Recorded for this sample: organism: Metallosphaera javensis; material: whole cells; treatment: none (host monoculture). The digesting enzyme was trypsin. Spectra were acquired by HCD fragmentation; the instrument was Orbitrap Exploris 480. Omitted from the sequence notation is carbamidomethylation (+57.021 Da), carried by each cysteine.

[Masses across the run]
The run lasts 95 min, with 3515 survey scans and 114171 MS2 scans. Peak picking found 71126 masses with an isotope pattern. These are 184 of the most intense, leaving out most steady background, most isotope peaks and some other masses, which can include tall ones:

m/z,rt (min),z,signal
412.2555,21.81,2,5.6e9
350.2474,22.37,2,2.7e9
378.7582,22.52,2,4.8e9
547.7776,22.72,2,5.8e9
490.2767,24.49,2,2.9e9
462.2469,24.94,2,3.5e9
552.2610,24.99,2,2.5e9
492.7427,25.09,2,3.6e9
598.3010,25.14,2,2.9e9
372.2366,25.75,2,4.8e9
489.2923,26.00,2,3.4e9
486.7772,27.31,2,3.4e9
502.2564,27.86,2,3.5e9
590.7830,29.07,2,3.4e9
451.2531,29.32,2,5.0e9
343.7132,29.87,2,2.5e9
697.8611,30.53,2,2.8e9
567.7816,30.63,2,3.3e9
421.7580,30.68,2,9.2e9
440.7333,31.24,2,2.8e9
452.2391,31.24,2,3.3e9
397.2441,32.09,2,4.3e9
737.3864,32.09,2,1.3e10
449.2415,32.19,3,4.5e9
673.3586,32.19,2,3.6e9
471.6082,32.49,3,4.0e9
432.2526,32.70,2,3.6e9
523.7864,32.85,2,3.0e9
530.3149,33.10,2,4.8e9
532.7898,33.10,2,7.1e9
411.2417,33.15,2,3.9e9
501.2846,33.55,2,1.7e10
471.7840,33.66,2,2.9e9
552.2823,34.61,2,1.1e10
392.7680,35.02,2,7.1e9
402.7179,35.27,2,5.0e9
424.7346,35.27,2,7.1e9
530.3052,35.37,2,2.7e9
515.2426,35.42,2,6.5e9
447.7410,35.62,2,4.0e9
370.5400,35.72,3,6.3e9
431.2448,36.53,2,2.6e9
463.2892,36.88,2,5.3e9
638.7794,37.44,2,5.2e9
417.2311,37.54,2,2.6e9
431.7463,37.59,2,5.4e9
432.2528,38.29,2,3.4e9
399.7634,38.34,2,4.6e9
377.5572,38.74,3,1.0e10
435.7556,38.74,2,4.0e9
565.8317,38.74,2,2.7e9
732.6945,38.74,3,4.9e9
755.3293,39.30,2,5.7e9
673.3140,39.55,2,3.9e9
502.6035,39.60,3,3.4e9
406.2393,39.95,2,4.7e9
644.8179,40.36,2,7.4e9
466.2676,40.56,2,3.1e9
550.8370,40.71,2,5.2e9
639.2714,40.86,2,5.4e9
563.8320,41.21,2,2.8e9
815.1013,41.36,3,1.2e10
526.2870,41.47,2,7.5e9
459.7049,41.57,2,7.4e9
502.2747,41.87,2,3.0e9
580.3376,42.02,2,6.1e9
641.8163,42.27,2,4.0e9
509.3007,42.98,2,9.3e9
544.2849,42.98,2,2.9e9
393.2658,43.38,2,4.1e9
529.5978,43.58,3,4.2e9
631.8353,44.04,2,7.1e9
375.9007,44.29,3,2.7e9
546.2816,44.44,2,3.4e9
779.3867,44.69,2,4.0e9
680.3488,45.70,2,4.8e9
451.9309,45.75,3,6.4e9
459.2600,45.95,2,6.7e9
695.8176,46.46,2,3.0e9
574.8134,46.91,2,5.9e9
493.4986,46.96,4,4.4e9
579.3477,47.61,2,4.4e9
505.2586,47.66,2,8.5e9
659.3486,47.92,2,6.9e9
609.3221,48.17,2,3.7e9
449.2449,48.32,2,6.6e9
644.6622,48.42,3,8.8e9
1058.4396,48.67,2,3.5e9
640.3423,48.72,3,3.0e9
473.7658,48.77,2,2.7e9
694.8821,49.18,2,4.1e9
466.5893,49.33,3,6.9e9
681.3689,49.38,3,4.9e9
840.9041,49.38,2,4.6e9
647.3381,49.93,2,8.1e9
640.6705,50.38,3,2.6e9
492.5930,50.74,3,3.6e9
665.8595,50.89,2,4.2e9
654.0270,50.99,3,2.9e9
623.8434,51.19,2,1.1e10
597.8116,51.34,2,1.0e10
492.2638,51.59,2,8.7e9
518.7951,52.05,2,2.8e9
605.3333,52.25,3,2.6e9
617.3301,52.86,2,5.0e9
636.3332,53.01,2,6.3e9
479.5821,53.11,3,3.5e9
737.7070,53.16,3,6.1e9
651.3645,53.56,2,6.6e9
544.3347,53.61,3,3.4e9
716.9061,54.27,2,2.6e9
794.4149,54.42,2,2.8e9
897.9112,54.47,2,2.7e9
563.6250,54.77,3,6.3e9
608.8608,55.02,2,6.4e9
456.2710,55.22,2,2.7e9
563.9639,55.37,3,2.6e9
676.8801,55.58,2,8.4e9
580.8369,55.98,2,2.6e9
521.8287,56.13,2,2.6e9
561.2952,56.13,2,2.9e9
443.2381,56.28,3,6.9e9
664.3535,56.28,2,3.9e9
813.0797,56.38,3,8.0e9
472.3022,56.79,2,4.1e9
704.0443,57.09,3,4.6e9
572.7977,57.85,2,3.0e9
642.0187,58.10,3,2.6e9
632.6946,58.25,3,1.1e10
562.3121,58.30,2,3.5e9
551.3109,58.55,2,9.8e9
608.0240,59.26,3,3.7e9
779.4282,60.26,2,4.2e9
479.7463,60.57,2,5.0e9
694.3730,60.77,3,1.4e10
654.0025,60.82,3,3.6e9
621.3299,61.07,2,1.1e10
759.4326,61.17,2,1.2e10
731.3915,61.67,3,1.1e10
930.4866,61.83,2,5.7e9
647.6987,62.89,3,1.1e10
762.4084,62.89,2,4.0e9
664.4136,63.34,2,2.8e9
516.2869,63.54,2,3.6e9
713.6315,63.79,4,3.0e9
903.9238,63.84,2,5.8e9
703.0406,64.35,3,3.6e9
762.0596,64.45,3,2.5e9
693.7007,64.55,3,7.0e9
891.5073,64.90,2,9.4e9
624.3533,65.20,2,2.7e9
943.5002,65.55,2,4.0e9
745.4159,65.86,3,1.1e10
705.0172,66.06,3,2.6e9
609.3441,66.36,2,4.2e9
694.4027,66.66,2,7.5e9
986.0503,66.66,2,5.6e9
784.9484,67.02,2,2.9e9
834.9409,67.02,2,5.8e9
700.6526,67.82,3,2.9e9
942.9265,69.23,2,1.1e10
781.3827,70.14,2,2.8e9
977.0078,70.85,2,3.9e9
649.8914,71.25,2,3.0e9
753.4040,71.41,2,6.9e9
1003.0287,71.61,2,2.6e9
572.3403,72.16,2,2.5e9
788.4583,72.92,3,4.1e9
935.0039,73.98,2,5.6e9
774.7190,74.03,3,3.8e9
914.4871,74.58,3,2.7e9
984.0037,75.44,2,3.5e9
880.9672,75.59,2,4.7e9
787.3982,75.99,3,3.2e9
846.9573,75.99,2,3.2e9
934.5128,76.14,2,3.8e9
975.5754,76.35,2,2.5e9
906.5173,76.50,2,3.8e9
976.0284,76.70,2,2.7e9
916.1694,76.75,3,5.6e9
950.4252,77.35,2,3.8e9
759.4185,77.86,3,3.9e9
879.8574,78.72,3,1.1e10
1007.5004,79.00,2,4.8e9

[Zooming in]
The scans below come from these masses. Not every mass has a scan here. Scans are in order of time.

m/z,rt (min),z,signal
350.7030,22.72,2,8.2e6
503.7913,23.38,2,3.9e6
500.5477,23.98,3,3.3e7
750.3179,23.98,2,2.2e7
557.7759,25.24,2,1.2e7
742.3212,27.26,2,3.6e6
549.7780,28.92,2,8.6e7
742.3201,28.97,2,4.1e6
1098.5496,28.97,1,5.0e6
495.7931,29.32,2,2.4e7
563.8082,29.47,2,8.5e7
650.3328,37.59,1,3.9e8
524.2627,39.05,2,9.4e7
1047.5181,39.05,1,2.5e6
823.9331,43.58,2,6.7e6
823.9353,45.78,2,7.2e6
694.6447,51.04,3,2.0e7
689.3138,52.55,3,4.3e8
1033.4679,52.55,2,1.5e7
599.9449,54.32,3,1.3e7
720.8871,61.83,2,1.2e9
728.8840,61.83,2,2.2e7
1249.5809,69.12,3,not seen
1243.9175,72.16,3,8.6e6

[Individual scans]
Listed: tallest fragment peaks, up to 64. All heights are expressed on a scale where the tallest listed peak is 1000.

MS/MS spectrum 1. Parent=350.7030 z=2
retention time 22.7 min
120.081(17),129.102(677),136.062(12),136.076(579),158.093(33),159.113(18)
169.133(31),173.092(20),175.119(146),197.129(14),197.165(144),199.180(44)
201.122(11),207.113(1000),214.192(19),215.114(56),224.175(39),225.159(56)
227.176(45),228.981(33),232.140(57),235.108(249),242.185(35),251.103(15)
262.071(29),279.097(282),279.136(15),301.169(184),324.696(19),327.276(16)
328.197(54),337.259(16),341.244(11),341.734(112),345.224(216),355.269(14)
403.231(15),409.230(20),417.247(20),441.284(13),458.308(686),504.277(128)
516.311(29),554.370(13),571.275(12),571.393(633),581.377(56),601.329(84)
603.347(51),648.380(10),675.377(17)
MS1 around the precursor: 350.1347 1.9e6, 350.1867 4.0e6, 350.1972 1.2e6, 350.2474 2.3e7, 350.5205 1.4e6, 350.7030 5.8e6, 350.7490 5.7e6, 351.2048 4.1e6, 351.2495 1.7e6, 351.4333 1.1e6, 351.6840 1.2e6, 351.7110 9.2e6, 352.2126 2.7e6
Likeliest peptide: no reliable match

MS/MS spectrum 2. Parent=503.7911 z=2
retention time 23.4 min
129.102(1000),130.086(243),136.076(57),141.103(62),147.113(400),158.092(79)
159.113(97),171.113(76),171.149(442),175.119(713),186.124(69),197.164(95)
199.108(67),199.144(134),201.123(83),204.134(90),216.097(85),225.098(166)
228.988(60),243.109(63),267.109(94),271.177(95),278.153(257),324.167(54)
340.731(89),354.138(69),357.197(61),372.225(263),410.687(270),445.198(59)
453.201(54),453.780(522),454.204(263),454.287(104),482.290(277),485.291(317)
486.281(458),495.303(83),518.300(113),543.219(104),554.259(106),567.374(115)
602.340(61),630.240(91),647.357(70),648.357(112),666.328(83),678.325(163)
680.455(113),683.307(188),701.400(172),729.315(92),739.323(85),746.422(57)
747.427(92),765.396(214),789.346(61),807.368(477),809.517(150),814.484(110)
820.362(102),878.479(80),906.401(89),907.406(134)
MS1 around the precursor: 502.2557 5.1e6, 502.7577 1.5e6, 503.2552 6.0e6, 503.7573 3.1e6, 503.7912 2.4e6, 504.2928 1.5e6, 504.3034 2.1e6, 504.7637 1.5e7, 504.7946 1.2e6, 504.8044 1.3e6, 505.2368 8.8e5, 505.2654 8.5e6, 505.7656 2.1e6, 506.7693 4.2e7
Likeliest peptide: KIVFM(ox)PAGK, high
Annotated peaks:
129.102	y1-H2O
130.086	y1-NH3
147.113	y1
186.124	y2-H2O
204.134	y2
372.225	y4
666.328	y6
701.400	y7-CH4SO
765.396	y7
814.484	y8-CH4SO
878.479	y8

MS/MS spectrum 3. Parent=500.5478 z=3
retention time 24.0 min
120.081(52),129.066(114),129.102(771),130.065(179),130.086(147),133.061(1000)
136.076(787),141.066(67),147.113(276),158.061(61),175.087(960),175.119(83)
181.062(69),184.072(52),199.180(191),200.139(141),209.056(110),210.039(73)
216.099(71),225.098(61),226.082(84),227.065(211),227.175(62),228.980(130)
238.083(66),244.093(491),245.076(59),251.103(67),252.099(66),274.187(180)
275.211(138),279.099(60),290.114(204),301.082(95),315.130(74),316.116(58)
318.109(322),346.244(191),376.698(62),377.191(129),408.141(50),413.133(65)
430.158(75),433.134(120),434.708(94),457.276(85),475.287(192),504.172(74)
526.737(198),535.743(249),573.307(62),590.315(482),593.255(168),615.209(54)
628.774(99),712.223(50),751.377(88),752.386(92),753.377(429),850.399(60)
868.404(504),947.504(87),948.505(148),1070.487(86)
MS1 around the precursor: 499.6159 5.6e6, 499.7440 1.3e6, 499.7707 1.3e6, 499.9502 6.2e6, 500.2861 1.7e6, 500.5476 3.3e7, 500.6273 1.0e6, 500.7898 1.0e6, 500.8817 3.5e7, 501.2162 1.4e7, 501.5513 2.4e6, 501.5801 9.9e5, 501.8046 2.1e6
Likeliest peptide: DQADW(ox)DYDEAKK, high
Annotated peaks:
129.102	y1-H2O
130.086	y1-NH3
136.076	Y immonium
147.113	y1
200.139	internal AK
216.099	a2
226.082	b2-H2O
227.065	b2-NH3
244.093	b2
245.076	internal DE
251.103	internal DY-CO
275.211	y2
279.099	internal DY
290.114	internal DW(ox)-CO
315.130	b3
316.116	internal DEA
318.109	internal DW(ox)
346.244	y3
377.191	y6++
408.141	internal YDE
413.133	b4-NH3
430.158	b4
433.134	internal DW(ox)D
434.708	y7++
457.276	y4-H2O
475.287	y4
504.172	internal ADW(ox)D
526.737	y8-H2O++
535.743	y8++
590.315	y5
593.255	y9++
615.209	b5-NH3
628.774	y10++
753.377	y6
850.399	y7-H2O
868.404	y7
1070.487	y8

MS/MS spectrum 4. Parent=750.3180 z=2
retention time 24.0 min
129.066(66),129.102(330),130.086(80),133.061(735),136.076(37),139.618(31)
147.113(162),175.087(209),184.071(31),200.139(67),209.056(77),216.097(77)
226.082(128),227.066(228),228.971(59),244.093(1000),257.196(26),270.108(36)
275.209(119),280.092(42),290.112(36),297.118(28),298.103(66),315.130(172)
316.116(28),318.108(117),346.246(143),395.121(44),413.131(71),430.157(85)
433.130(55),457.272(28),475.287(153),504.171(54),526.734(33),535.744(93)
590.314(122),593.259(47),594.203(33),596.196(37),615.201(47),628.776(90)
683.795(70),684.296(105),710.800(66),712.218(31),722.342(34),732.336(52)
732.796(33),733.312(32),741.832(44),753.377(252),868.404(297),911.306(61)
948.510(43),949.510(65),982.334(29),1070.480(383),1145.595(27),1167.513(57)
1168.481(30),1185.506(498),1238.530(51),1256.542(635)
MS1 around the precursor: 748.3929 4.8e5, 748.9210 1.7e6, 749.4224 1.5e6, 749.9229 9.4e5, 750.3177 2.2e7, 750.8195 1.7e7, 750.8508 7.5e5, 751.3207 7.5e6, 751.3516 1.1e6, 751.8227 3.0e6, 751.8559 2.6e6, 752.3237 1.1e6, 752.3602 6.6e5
The same neutral mass as scan 3, at another charge and at about the same time. Recurring here: scan 3's y4, y5, y6, y7, y8, y8++, y9++ and y10++.
Likeliest peptide: DQADW(ox)DYDEAKK, high
Annotated peaks:
129.102	y1-H2O
130.086	y1-NH3
136.076	Y immonium
147.113	y1
200.139	internal AK
216.097	a2
226.082	b2-H2O
227.066	b2-NH3
244.093	b2
257.196	y2-H2O
275.209	y2
290.112	internal DW(ox)-CO
297.118	b3-H2O
298.103	b3-NH3
315.130	b3
316.116	internal DEA
318.108	internal DW(ox)
346.246	y3
413.131	b4-NH3
430.157	b4
457.272	y4-H2O
475.287	y4
504.171	internal ADW(ox)D
526.734	y8-H2O++
535.744	y8++
590.314	y5
593.259	y9++
596.196	internal DW(ox)DY
615.201	b5-NH3
628.776	y10++
683.795	y11-H2O++
684.296	y11-NH3++
753.377	y6
868.404	y7
1070.480	y8
1168.481	y9-NH3
1185.506	y9
1238.530	y10-H2O
1256.542	y10

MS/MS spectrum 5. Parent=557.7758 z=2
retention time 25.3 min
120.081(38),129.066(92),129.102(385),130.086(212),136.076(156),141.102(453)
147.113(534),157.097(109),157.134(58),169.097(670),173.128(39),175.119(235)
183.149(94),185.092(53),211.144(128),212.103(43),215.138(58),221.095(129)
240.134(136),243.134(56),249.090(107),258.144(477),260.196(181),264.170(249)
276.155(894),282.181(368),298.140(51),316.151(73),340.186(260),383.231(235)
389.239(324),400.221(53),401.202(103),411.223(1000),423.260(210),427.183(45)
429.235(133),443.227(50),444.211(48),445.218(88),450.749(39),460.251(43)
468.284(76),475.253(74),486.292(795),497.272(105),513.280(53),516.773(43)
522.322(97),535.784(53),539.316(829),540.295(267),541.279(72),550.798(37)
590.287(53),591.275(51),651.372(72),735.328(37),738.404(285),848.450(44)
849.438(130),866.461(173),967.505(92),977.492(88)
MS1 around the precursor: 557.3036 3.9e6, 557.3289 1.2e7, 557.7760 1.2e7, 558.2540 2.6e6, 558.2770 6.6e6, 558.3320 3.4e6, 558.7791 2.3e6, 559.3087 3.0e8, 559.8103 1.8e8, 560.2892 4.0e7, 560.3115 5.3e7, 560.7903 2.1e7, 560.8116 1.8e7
Likeliest peptide: M(ox)TQSEVYLK, very high
Annotated peaks:
129.102	y1-H2O
130.086	y1-NH3
136.076	Y immonium
147.113	y1
185.092	b2-CH4SO
221.095	a2
249.090	b2
260.196	y2
298.140	internal SEV-H2O
316.151	internal SEV
423.260	y3
444.211	internal QSEV
475.253	y8-H2O++
522.322	y4
651.372	y5
738.404	y6
848.450	y7-H2O
849.438	y7-NH3
866.461	y7
967.505	y8

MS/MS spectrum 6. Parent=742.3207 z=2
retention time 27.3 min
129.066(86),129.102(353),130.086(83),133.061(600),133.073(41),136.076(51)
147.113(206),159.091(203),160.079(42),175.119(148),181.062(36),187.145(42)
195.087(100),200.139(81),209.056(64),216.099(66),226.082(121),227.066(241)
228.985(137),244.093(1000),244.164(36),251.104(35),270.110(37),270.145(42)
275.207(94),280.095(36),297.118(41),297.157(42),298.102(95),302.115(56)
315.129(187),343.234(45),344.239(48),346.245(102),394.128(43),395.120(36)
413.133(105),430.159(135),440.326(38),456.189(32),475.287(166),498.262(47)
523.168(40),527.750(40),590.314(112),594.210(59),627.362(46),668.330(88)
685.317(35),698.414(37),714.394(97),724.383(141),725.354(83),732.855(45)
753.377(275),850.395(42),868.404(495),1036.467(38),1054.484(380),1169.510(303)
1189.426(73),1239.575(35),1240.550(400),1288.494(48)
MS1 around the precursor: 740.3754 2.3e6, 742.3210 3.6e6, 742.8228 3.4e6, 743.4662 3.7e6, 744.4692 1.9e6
Compared with scan 4, the neutral mass is about 15.99 Da lighter. Shared peaks include scan 4's b4, y1, y2, y3, y4, y5, y6 and y7. Moved by the same mass, divided by the ion's charge: scan 4's y8 to 1054.484, y8++ to 527.750, y9 to 1169.510, y10 to 1240.550.
Likeliest peptide: DQADWDYDEAKK, very high
Annotated peaks:
129.102	y1-H2O
130.086	y1-NH3
136.076	Y immonium
147.113	y1
159.091	W immonium
200.139	internal AK
216.099	a2
226.082	b2-H2O
227.066	b2-NH3
244.093	b2
275.207	y2
297.118	b3-H2O
298.102	b3-NH3
302.115	internal DW
315.129	b3
346.245	y3
413.133	b4-NH3
430.159	b4
475.287	y4
523.168	internal DYDE
527.750	y8++
590.314	y5
753.377	y6
850.395	y7-H2O
868.404	y7
1036.467	y8-H2O
1054.484	y8
1169.510	y9
1240.550	y10

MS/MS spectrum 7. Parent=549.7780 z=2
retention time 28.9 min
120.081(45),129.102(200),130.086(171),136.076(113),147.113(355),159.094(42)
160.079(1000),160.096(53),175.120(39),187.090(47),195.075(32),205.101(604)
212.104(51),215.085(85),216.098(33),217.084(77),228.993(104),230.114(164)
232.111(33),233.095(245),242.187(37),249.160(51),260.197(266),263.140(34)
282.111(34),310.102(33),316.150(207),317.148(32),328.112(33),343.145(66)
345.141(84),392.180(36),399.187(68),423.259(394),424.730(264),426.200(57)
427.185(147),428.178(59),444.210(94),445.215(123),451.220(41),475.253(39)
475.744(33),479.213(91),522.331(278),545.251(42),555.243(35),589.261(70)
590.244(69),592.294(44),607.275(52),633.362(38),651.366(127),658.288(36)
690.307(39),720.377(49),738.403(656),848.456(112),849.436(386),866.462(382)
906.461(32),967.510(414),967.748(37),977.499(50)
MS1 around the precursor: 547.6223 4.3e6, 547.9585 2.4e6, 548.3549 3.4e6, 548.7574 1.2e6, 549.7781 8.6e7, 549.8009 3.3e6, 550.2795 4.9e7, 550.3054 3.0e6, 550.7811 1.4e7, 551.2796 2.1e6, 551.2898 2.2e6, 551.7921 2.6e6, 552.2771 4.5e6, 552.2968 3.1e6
Against scan 5, this peptide measures about 16.00 Da lighter. Recurring here: scan 5's y1, y2, y3, y4, y5, y6, y7 and y8. Shifted by that mass: scan 5's b2 to 233.095.
Likeliest peptide: MTQSEVYLK, very high
Annotated peaks:
129.102	y1-H2O
130.086	y1-NH3
136.076	Y immonium
147.113	y1
205.101	a2
212.104	internal TQ-H2O
215.085	b2-H2O
216.098	internal QS
217.084	internal SE
230.114	internal TQ
233.095	b2
242.187	y2-H2O
260.197	y2
263.140	internal VY
316.150	internal SEV
317.148	internal TQS
343.145	b3-H2O
345.141	internal QSE
392.180	internal EVY
423.259	y3
424.730	y7-H2O++
444.210	internal QSEV
475.253	y8-H2O++
475.744	y8-NH3++
479.213	internal SEVY
522.331	y4
633.362	y5-H2O
651.366	y5
658.288	b6-H2O
738.403	y6
848.456	y7-H2O
849.436	y7-NH3
866.462	y7
967.510	y8

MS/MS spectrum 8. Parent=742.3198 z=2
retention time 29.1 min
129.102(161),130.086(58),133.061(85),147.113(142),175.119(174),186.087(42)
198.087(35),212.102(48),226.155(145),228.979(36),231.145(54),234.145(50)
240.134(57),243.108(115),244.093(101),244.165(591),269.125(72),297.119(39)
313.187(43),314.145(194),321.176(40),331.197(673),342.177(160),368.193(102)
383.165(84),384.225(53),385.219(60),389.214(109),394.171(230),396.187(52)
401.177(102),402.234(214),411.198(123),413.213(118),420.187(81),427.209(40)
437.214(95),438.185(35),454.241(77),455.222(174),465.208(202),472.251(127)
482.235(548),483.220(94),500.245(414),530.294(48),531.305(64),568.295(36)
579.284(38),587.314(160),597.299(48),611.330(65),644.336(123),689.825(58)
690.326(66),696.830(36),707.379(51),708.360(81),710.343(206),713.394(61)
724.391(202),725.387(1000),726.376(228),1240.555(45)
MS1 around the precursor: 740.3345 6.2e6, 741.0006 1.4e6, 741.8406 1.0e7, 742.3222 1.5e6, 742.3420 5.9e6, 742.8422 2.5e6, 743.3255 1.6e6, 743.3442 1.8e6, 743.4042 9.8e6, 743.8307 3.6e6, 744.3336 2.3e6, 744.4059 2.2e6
Same precursor as scan 6, but 2 min later. The peaks in common include scan 6's b2, y1 and y10.
Likeliest peptide: DQADWDYDEAKK, low
Annotated peaks:
129.102	y1-H2O
130.086	y1-NH3
147.113	y1
244.093	b2
297.119	b3-H2O
368.193	y6-H2O++
1240.555	y10

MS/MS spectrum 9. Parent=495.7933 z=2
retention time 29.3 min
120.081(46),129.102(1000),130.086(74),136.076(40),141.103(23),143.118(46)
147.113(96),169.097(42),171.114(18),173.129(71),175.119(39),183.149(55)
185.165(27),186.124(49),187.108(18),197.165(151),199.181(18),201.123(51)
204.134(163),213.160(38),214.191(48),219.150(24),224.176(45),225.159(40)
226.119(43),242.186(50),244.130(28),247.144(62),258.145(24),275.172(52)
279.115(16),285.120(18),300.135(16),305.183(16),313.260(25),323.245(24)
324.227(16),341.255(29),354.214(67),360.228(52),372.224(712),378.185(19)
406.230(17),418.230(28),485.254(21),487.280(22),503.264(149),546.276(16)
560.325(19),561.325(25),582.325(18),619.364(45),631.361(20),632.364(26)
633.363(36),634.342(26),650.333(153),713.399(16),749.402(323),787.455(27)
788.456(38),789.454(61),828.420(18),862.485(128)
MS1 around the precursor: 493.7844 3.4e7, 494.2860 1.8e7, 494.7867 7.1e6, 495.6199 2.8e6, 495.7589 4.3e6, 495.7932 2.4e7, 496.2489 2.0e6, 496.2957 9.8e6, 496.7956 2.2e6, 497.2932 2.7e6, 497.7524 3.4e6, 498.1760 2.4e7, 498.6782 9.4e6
Against scan 2, this peptide measures about 16.00 Da lighter. Recurring here: scan 2's y1, y2 and y4. Shifted by that mass: that scan's y6 to 650.333, y7 to 749.402, y8 to 862.485.
Likeliest peptide: KIVFMPAGK, very high
Annotated peaks:
120.081	F immonium
129.102	y1-H2O
130.086	y1-NH3
141.103	internal PA-CO
147.113	y1
169.097	internal PA
185.165	internal IV-CO
186.124	y2-H2O
187.108	y2-NH3
204.134	y2
213.160	internal IV
214.191	a2
219.150	internal VF-CO
224.176	b2-H2O
225.159	b2-NH3
226.119	internal PAG
242.186	b2
247.144	internal VF
258.145	y3-NH3
275.172	y3
279.115	internal FM
300.135	internal MPA
313.260	a3
323.245	b3-H2O
324.227	b3-NH3
341.255	b3
354.214	y4-H2O
360.228	internal IVF
372.224	y4
378.185	internal VFM
487.280	p-NH3++
503.264	y5
619.364	b5
650.333	y6
749.402	y7
787.455	b7
862.485	y8

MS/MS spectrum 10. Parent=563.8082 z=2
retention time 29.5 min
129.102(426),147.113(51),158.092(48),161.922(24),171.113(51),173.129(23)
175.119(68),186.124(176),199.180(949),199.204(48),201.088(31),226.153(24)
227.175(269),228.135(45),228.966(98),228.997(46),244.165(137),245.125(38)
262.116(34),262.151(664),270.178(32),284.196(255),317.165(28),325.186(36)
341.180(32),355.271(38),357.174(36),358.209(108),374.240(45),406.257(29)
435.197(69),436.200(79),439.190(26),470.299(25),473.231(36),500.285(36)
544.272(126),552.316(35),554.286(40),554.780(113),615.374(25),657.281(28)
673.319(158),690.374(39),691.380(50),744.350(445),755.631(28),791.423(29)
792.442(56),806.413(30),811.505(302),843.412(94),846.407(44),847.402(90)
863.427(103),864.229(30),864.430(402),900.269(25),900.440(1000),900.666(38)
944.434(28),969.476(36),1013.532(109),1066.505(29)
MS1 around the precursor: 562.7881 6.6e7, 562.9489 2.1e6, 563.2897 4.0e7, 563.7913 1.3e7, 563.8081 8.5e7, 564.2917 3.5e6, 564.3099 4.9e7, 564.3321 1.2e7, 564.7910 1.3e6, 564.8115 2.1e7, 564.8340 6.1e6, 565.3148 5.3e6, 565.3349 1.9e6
Likeliest peptide: IIGVAEADNPK, very high
Annotated peaks:
129.102	y1-H2O
147.113	y1
171.113	internal IG
199.180	a2
201.088	internal AE
226.153	y2-H2O
227.175	b2
228.135	internal GVA
244.165	y2
284.196	b3
341.180	y3-NH3
357.174	internal GVAE
358.209	y3
473.231	y4
544.272	y5
673.319	y6
744.350	y7
843.412	y8
900.440	y9
1013.532	y10

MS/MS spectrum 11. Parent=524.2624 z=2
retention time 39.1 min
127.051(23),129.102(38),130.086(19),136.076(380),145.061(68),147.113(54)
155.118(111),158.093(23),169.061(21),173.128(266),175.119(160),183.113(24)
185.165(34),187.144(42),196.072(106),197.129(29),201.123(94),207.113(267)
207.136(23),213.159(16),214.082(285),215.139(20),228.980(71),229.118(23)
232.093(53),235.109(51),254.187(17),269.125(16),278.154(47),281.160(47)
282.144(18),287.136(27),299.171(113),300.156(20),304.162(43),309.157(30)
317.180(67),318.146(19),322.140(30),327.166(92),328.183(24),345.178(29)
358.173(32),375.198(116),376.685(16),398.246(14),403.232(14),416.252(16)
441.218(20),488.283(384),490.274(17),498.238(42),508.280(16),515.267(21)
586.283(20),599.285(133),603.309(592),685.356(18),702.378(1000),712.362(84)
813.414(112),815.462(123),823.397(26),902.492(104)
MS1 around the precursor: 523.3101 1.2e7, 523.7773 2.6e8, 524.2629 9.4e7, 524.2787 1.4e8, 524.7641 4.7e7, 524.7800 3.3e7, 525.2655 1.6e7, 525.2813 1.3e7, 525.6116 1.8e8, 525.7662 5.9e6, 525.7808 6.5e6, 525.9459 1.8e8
Likeliest peptide: AYTLTGYMK, very high
Annotated peaks:
129.102	y1-H2O
130.086	y1-NH3
136.076	Y immonium
147.113	y1
207.113	a2
235.109	b2
278.154	y2
318.146	b3-H2O
322.140	internal TGY
441.218	y3
498.238	y4
599.285	y5
712.362	y6
813.414	y7
Apparently also in the isolation window: GSSIVDLAER, 2+, precursor 523.78. Ions: b2 145.061, y1 175.119, b3 232.093, y2 304.162, b4 345.178, y3 375.198, y4 488.283, y5 603.309, y6 702.378, y7 815.462, y8 902.492

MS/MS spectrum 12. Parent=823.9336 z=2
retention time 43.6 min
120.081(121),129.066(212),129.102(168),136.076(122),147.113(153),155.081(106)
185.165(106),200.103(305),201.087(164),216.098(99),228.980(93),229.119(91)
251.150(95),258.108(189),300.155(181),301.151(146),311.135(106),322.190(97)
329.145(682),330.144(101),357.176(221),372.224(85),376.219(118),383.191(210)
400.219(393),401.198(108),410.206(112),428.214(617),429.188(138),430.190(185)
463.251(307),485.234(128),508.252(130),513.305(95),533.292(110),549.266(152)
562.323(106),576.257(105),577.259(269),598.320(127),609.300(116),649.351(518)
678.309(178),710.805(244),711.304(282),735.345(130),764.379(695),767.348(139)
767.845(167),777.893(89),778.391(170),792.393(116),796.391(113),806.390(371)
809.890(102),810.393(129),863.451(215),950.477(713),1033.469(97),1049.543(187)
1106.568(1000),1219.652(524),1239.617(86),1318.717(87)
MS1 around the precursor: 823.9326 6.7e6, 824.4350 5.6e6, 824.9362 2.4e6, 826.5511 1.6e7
Likeliest peptide: AGAEVIGVSVDSVSTQK, very high
Annotated peaks:
129.066	b2
129.102	y1-H2O
147.113	y1
200.103	b3
201.087	internal AE
229.119	internal EV
258.108	internal GAE
300.155	internal AEV
301.151	a4
311.135	b4-H2O
329.145	b4
357.176	internal GAEV
376.219	y3
400.219	a5
410.206	b5-H2O
428.214	b5
463.251	y4
562.323	y5
598.320	b7
649.351	y6
764.379	y7
863.451	y8
950.477	y9
1049.543	y10
1106.568	y11
1219.652	y12
1318.717	y13

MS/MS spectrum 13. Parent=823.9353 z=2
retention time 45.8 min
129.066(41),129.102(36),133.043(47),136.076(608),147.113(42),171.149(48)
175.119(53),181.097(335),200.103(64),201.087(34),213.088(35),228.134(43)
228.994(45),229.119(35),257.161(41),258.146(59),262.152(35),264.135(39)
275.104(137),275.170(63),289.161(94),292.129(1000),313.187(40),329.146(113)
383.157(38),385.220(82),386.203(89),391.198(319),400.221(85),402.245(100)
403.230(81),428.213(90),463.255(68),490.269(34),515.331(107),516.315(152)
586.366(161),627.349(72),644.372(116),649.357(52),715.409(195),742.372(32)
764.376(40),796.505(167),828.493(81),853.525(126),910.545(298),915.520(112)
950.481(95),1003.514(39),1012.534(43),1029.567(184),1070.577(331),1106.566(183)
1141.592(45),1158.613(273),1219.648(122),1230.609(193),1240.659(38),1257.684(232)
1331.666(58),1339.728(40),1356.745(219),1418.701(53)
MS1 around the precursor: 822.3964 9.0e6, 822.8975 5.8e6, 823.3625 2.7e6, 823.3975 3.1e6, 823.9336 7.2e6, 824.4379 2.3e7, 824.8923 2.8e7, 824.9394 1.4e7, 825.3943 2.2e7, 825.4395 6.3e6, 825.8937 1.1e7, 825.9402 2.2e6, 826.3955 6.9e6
The same precursor as scan 12, but 2 min later. Recurring here: scan 12's b5, y1, y4, y6, y7, y9, y11 and y12.
Likeliest peptide: AGAEVIGVSVDSVSTQK, high
Annotated peaks:
129.066	b2
129.102	y1-H2O
147.113	y1
200.103	b3
257.161	y2-H2O
258.146	y2-NH3
275.170	y2
329.146	b4
400.221	a5
428.213	b5
463.255	y4
649.357	y6
764.376	y7
950.481	y9
1106.566	y11
1219.648	y12
Apparently also in the isolation window: ETSTCCGGPIALINR, 2+, precursor 824.89. Ions: y1 175.119, y2 289.161, y3 402.245, y4 515.331, y5 586.366, y7 796.505, y8 853.525, y9 910.545, y10 1070.577, y11 1230.609

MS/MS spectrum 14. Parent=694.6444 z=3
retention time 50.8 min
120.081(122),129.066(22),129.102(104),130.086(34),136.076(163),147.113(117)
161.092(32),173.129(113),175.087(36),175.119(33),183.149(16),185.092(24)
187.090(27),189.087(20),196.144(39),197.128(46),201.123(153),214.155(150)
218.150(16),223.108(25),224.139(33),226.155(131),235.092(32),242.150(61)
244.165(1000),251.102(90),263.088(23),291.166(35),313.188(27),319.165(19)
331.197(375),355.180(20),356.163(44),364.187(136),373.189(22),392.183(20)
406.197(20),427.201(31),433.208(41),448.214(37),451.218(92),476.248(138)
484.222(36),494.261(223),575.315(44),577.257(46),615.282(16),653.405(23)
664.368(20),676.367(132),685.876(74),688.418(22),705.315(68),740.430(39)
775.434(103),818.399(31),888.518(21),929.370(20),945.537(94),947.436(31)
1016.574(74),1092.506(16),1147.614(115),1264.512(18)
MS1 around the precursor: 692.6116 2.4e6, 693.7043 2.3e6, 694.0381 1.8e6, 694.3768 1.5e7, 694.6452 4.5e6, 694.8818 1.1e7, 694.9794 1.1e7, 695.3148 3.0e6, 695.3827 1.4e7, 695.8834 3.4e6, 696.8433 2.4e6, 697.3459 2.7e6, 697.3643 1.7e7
Likeliest peptide: TSFPTHDFW(ox)ELQESGER, very low; TSFPTH(ox)DFWELQESGER, very low
These differ only in where the modification sits.
Annotated peaks for the first candidate:
120.081	F immonium
161.092	a2
175.119	y1
189.087	b2
433.208	b4
448.214	y4
577.257	y5
705.315	y6
818.399	y7
947.436	y8

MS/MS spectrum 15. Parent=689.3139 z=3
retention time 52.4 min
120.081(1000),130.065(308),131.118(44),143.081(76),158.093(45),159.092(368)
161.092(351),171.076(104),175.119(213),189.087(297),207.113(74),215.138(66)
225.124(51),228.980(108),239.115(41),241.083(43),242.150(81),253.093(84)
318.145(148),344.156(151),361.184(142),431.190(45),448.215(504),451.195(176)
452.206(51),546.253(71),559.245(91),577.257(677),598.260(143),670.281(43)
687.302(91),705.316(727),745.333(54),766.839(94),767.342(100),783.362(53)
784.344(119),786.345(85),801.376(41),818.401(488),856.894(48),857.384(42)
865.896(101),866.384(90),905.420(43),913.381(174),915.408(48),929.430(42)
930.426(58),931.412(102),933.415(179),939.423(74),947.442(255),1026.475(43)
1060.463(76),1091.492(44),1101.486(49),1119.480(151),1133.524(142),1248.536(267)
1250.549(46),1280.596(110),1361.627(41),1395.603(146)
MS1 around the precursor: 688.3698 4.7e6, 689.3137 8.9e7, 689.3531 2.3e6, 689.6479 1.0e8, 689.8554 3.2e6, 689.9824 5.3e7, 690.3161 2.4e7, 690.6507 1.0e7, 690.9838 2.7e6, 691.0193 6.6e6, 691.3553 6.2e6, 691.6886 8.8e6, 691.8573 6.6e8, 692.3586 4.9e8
Likeliest peptide: TSFPTHDFWELQESGER, very high
Annotated peaks:
120.081	F immonium
158.093	y1-NH3
159.092	W immonium
161.092	a2
171.076	b2-H2O
175.119	y1
189.087	b2
239.115	internal TH
242.150	internal LQ
253.093	internal HD
318.145	b3-H2O
344.156	y3-NH3
361.184	y3
431.190	y4-NH3
448.215	y4
451.195	internal PTHD
559.245	y5-H2O
577.257	y5
598.260	internal PTHDF
687.302	y6-H2O
705.316	y6
745.333	b12++
766.839	y12++
767.342	y12++ isotope
784.344	internal PTHDFW
786.345	b7
801.376	y7-NH3
818.401	y7
856.894	y14-H2O++
857.384	y14-NH3++
865.896	y14++
905.420	a8
915.408	b8-H2O
929.430	y8-H2O
930.426	y8-NH3
933.415	b8
939.423	y15++
947.442	y8
1091.492	a9
1101.486	b9-H2O
1119.480	b9
1133.524	y9
1248.536	b10
1280.596	y10
1361.627	b11
1395.603	y11

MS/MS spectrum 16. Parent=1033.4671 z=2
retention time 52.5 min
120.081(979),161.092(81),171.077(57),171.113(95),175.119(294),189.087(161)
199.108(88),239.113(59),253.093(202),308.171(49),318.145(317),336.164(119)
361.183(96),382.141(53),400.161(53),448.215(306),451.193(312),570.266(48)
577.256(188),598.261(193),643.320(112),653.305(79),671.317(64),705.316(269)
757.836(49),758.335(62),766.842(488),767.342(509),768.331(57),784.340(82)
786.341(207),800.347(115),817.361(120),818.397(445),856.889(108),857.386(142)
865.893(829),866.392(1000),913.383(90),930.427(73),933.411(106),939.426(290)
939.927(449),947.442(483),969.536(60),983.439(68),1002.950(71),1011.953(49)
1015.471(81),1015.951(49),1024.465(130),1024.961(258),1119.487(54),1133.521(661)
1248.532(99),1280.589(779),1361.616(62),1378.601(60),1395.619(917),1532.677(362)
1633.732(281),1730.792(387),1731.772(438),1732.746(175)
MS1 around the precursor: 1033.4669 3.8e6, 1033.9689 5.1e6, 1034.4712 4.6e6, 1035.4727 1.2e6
Same neutral mass as scan 15, in a different charge state and at about the same time. Shared peaks include scan 15's y7, y8, y9, y10, y11, y12++, y14++ and y15++.
Likeliest peptide: TSFPTHDFWELQESGER, very high
Annotated peaks:
120.081	F immonium
161.092	a2
171.077	b2-H2O
171.113	internal PT-CO
175.119	y1
189.087	b2
199.108	internal PT
239.113	internal TH
253.093	internal HD
318.145	b3-H2O
336.164	internal PTH
361.183	y3
400.161	internal HDF
448.215	y4
451.193	internal PTHD
577.256	y5
598.261	internal PTHDF
643.320	a6
653.305	b6-H2O
671.317	b6
705.316	y6
757.836	y12-H2O++
758.335	y12-NH3++
766.842	y12++
767.342	y12++ isotope
768.331	b7-H2O
784.340	internal PTHDFW
786.341	b7
817.361	y13++
818.397	y7
856.889	y14-H2O++
857.386	y14-NH3++
865.893	y14++
866.392	y14++ isotope
933.411	b8
939.426	y15++
939.927	y15++ isotope
947.442	y8
1024.465	p-H2O++
1024.961	p-NH3++
1119.487	b9
1133.521	y9
1248.532	b10
1280.589	y10
1361.616	b11
1378.601	y11-NH3
1395.619	y11
1532.677	y12
1633.732	y13

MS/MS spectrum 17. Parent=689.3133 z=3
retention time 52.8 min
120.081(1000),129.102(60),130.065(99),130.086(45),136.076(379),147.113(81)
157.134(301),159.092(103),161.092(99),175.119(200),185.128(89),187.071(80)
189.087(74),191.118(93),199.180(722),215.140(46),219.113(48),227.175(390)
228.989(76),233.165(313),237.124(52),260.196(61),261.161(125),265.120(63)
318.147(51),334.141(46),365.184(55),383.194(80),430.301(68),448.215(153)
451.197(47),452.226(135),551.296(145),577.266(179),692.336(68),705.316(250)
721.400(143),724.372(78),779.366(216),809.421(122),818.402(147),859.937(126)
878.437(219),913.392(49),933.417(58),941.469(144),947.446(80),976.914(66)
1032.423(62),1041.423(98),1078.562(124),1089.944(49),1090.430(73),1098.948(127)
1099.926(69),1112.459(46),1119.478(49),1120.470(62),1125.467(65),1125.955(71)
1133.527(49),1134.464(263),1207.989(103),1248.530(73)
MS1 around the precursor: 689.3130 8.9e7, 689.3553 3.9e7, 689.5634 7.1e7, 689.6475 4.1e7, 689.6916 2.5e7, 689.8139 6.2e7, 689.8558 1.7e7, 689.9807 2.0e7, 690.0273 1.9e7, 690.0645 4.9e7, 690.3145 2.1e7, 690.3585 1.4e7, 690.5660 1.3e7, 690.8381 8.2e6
The same neutral mass as scan 16, at another charge and at about the same time. Shared peaks include scan 16's b10, y1, y4, y5, y6, y7, y8 and y9.
Likeliest peptide: TSFPTHDFWELQESGER, very high
Annotated peaks:
120.081	F immonium
159.092	W immonium
161.092	a2
175.119	y1
189.087	b2
318.147	b3-H2O
448.215	y4
451.197	internal PTHD
577.266	y5
705.316	y6
818.402	y7
933.417	b8
947.446	y8
1119.478	b9
1133.527	y9
1248.530	b10

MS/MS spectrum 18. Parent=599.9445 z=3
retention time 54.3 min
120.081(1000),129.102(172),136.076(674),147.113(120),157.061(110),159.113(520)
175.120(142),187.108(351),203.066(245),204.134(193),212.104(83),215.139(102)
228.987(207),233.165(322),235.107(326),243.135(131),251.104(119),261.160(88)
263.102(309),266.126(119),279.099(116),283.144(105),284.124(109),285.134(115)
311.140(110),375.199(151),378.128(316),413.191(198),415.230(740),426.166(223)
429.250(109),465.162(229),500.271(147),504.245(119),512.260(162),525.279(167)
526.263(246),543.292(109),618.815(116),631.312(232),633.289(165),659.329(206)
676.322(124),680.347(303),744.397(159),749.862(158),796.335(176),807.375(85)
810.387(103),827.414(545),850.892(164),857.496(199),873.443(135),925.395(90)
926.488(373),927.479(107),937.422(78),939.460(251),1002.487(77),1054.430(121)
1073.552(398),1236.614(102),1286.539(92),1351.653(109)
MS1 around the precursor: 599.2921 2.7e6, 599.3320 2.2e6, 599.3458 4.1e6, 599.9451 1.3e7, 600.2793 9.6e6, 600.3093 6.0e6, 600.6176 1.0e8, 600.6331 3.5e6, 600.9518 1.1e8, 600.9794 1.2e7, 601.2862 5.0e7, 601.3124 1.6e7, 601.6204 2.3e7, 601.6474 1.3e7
Likeliest peptide: KLED(me)MIEEYEEAER, low; KLE(me)DMIEEYEEAER, very low; K(me)LEDMIEEYEEAER, very low
These differ only in where the modification sits.
Annotated peaks for the first candidate:
136.076	Y immonium
175.120	y1
375.199	y3
500.271	b4
504.245	y4
631.312	b5
633.289	y5
744.397	b6
796.335	y6
873.443	b7
925.395	y7
1002.487	b8
1054.430	y8

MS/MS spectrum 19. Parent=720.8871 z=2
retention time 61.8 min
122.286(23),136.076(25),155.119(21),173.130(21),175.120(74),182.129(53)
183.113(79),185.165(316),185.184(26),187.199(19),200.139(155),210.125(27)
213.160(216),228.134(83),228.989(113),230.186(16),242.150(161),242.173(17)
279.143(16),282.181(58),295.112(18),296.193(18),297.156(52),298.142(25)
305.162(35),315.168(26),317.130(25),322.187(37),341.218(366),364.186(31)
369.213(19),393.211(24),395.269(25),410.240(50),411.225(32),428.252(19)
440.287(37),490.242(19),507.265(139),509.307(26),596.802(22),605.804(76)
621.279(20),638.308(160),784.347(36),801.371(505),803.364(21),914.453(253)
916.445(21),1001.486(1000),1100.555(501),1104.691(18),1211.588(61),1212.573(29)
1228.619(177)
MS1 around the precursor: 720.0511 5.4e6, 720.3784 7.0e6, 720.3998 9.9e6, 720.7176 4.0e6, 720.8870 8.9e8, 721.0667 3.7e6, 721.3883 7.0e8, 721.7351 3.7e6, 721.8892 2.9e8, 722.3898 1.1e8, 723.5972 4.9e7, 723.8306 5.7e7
Likeliest peptide: VLQVSIYMGQFR, very high
Annotated peaks:
136.076	Y immonium
175.120	y1
185.165	a2
200.139	internal QV-CO
213.160	b2
228.134	internal QV
242.150	internal LQ
295.112	internal YM
297.156	internal QVS-H2O
305.162	y2-NH3
315.168	internal QVS
317.130	internal MGQ
322.187	y2
341.218	b3
364.186	internal SIY
428.252	internal LQVS
440.287	b4
490.242	y4-NH3
507.265	y4
509.307	b5-H2O
605.804	y10-H2O++
621.279	y5-NH3
638.308	y5
784.347	y6-NH3
801.371	y6
914.453	y7
1001.486	y8
1100.555	y9
1211.588	y10-NH3
1228.619	y10

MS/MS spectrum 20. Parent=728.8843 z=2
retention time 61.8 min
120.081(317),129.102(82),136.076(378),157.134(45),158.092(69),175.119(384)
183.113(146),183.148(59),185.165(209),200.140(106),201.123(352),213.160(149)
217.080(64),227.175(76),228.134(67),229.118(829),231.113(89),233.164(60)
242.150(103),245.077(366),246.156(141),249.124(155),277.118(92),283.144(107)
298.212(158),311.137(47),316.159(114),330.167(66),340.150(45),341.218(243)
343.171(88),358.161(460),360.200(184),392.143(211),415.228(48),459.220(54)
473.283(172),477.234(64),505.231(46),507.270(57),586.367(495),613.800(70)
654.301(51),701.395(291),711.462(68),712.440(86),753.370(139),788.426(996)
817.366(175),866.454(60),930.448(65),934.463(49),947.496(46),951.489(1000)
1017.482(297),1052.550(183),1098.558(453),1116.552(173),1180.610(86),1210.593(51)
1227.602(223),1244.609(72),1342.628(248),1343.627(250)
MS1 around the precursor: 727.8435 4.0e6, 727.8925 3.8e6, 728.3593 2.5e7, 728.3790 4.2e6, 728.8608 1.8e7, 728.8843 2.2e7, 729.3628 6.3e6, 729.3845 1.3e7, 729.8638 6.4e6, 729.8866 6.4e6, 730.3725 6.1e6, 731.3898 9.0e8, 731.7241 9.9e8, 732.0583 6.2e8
Compared with scan 19, the neutral mass is about 15.99 Da heavier. Shared peaks include scan 19's b2, b3, y1 and y4. Shifted by that mass: scan 19's y5 to 654.301, y6 to 817.366, y7 to 930.448, y8 to 1017.482, y9 to 1116.552.
Likeliest peptide: VLQVSIYM(ox)GQFR, very high
Annotated peaks:
120.081	F immonium
136.076	Y immonium
158.092	y1-NH3
175.119	y1
185.165	a2
213.160	b2
341.218	b3
507.270	y4
613.800	y10-H2O++
654.301	y5
753.370	y6-CH4SO
817.366	y6
866.454	y7-CH4SO
930.448	y7
1017.482	y8
1052.550	y9-CH4SO
1116.552	y9
1180.610	y10-CH4SO
1244.609	y10

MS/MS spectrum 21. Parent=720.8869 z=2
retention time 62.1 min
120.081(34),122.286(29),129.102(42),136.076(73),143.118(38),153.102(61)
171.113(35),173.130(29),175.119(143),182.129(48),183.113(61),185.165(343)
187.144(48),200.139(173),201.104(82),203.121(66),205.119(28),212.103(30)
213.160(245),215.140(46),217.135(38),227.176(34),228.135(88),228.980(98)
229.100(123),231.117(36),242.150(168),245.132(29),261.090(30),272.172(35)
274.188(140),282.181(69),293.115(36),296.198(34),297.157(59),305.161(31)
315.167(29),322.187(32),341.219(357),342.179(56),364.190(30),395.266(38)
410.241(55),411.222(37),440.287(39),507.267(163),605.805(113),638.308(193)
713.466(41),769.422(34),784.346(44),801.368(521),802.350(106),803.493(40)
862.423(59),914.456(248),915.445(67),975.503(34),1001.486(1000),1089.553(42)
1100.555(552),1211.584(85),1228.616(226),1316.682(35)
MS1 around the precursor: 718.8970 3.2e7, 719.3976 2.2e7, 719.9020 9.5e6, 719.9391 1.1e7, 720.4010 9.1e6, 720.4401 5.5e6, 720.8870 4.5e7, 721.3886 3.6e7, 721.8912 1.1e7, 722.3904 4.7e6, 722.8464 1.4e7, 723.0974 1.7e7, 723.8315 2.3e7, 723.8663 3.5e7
Same precursor as scan 19 and at about the same time. The peaks in common include scan 19's y2, y4, y5, y6, y7, y8, y9 and y10.
Likeliest peptide: VLQVSIYMGQFR, very high
Annotated peaks:
120.081	F immonium
136.076	Y immonium
175.119	y1
185.165	a2
200.139	internal QV-CO
213.160	b2
228.135	internal QV
242.150	internal LQ
297.157	internal QVS-H2O
305.161	y2-NH3
315.167	internal QVS
322.187	y2
341.219	b3
364.190	internal SIY
440.287	b4
507.267	y4
605.805	y10-H2O++
638.308	y5
784.346	y6-NH3
801.368	y6
914.456	y7
1001.486	y8
1100.555	y9
1211.584	y10-NH3
1228.616	y10

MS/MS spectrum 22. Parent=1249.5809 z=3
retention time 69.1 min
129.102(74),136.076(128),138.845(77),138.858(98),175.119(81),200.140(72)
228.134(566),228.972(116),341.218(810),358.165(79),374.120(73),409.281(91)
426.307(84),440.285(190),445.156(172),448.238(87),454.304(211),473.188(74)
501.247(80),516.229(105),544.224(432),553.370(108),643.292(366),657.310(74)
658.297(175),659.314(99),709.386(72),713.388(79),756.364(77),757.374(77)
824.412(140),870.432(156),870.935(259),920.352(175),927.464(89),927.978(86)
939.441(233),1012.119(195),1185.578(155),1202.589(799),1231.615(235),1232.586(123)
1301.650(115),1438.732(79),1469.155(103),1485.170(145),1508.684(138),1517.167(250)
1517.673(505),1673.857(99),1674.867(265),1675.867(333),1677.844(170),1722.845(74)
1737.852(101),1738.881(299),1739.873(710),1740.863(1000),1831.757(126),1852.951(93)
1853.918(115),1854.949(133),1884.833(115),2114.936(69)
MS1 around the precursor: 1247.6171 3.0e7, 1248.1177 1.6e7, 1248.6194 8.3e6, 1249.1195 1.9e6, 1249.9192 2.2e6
Likeliest peptide: LNLLVCPPYNADFDGDEM(ox)N(deam)LHVPQSEEAIAETK, moderate; LNLLVCPPYN(deam)ADFDGDEM(ox)NLHVPQSEEAIAETK, very low; LNLLVCPPYNADFDGDEM(ox)NLHVPQSEEAIAETK as its M+1 isotope, very low
Deamidation and a 13C precursor both add about 1 Da.
Annotated peaks for the first candidate:
129.102	y1-H2O
136.076	Y immonium
200.140	a2
228.134	b2
341.218	b3
426.307	a4
440.285	internal NLLV
448.238	y4
454.304	b4
553.370	b5
713.388	b6
1185.578	y11-NH3
1202.589	y11
1301.650	y12
1438.732	y13
1469.155	y26++
1485.170	b26-NH3++
1508.684	y27-H2O++
1517.673	y27++
2114.936	y19

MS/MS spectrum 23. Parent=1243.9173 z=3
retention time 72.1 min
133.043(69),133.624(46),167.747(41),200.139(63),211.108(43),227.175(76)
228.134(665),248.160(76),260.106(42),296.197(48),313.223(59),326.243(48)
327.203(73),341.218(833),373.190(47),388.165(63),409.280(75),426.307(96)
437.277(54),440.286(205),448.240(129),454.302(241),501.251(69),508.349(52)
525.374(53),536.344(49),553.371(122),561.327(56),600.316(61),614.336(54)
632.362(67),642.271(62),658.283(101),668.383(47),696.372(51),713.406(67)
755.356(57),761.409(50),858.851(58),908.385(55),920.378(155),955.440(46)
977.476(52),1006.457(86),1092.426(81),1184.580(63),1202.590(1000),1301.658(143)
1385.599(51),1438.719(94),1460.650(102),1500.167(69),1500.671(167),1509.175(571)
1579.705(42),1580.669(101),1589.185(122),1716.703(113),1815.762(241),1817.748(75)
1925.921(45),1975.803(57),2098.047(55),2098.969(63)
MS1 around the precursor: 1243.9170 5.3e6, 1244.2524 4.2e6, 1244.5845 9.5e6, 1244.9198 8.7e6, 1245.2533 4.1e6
Likeliest peptide: LNLLVCPPYNADFDGDEMNLHVPQSEEAIAETK, very high
Annotated peaks:
133.043	C(cam) immonium
200.139	a2
211.108	b2-NH3
227.175	internal LL
228.134	b2
248.160	y2
260.106	internal VC
313.223	a3
326.243	internal LLV
341.218	b3
373.190	internal LVC
426.307	a4
437.277	b4-NH3
440.286	internal NLLV
448.240	y4
454.302	b4
525.374	a5
536.344	b5-NH3
553.371	b5
561.327	y5
632.362	y6
642.271	internal PQSEEA
658.283	internal PPYNAD
696.372	b6-NH3
713.406	b6
761.409	y7
977.476	y9
1184.580	y11-H2O
1202.590	y11
1301.658	y12
1438.719	y13
1460.650	y26++
1500.167	y27-H2O++
1500.671	y27-NH3++
1509.175	y27++
1580.669	y28-NH3++
1589.185	y28++
1925.921	y17

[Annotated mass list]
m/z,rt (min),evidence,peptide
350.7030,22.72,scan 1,unlabelled
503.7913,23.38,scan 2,KIVFM(ox)PAGK
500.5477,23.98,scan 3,DQADW(ox)DYDEAKK
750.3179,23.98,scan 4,DQADW(ox)DYDEAKK
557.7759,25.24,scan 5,M(ox)TQSEVYLK
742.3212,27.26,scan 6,DQADWDYDEAKK
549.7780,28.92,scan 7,MTQSEVYLK
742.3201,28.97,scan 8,DQADWDYDEAKK (uncertain)
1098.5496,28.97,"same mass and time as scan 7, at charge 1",MTQSEVYLK
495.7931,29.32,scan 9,KIVFMPAGK
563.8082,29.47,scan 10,IIGVAEADNPK
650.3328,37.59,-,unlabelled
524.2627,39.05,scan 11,AYTLTGYMK
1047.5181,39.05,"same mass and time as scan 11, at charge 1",AYTLTGYMK
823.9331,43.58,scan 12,AGAEVIGVSVDSVSTQK
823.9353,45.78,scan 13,AGAEVIGVSVDSVSTQK
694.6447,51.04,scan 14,TSFPTHDFW(ox)ELQESGER (only a guess)
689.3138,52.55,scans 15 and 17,TSFPTHDFWELQESGER
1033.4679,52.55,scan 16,TSFPTHDFWELQESGER
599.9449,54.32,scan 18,KLED(me)MIEEYEEAER (site uncertain)
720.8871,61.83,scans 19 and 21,VLQVSIYMGQFR
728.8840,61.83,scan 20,VLQVSIYM(ox)GQFR
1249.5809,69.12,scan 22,LNLLVCPPYNADFDGDEM(ox)N(deam)LHVPQSEEAIAETK (uncertain)
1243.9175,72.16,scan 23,LNLLVCPPYNADFDGDEMNLHVPQSEEAIAETK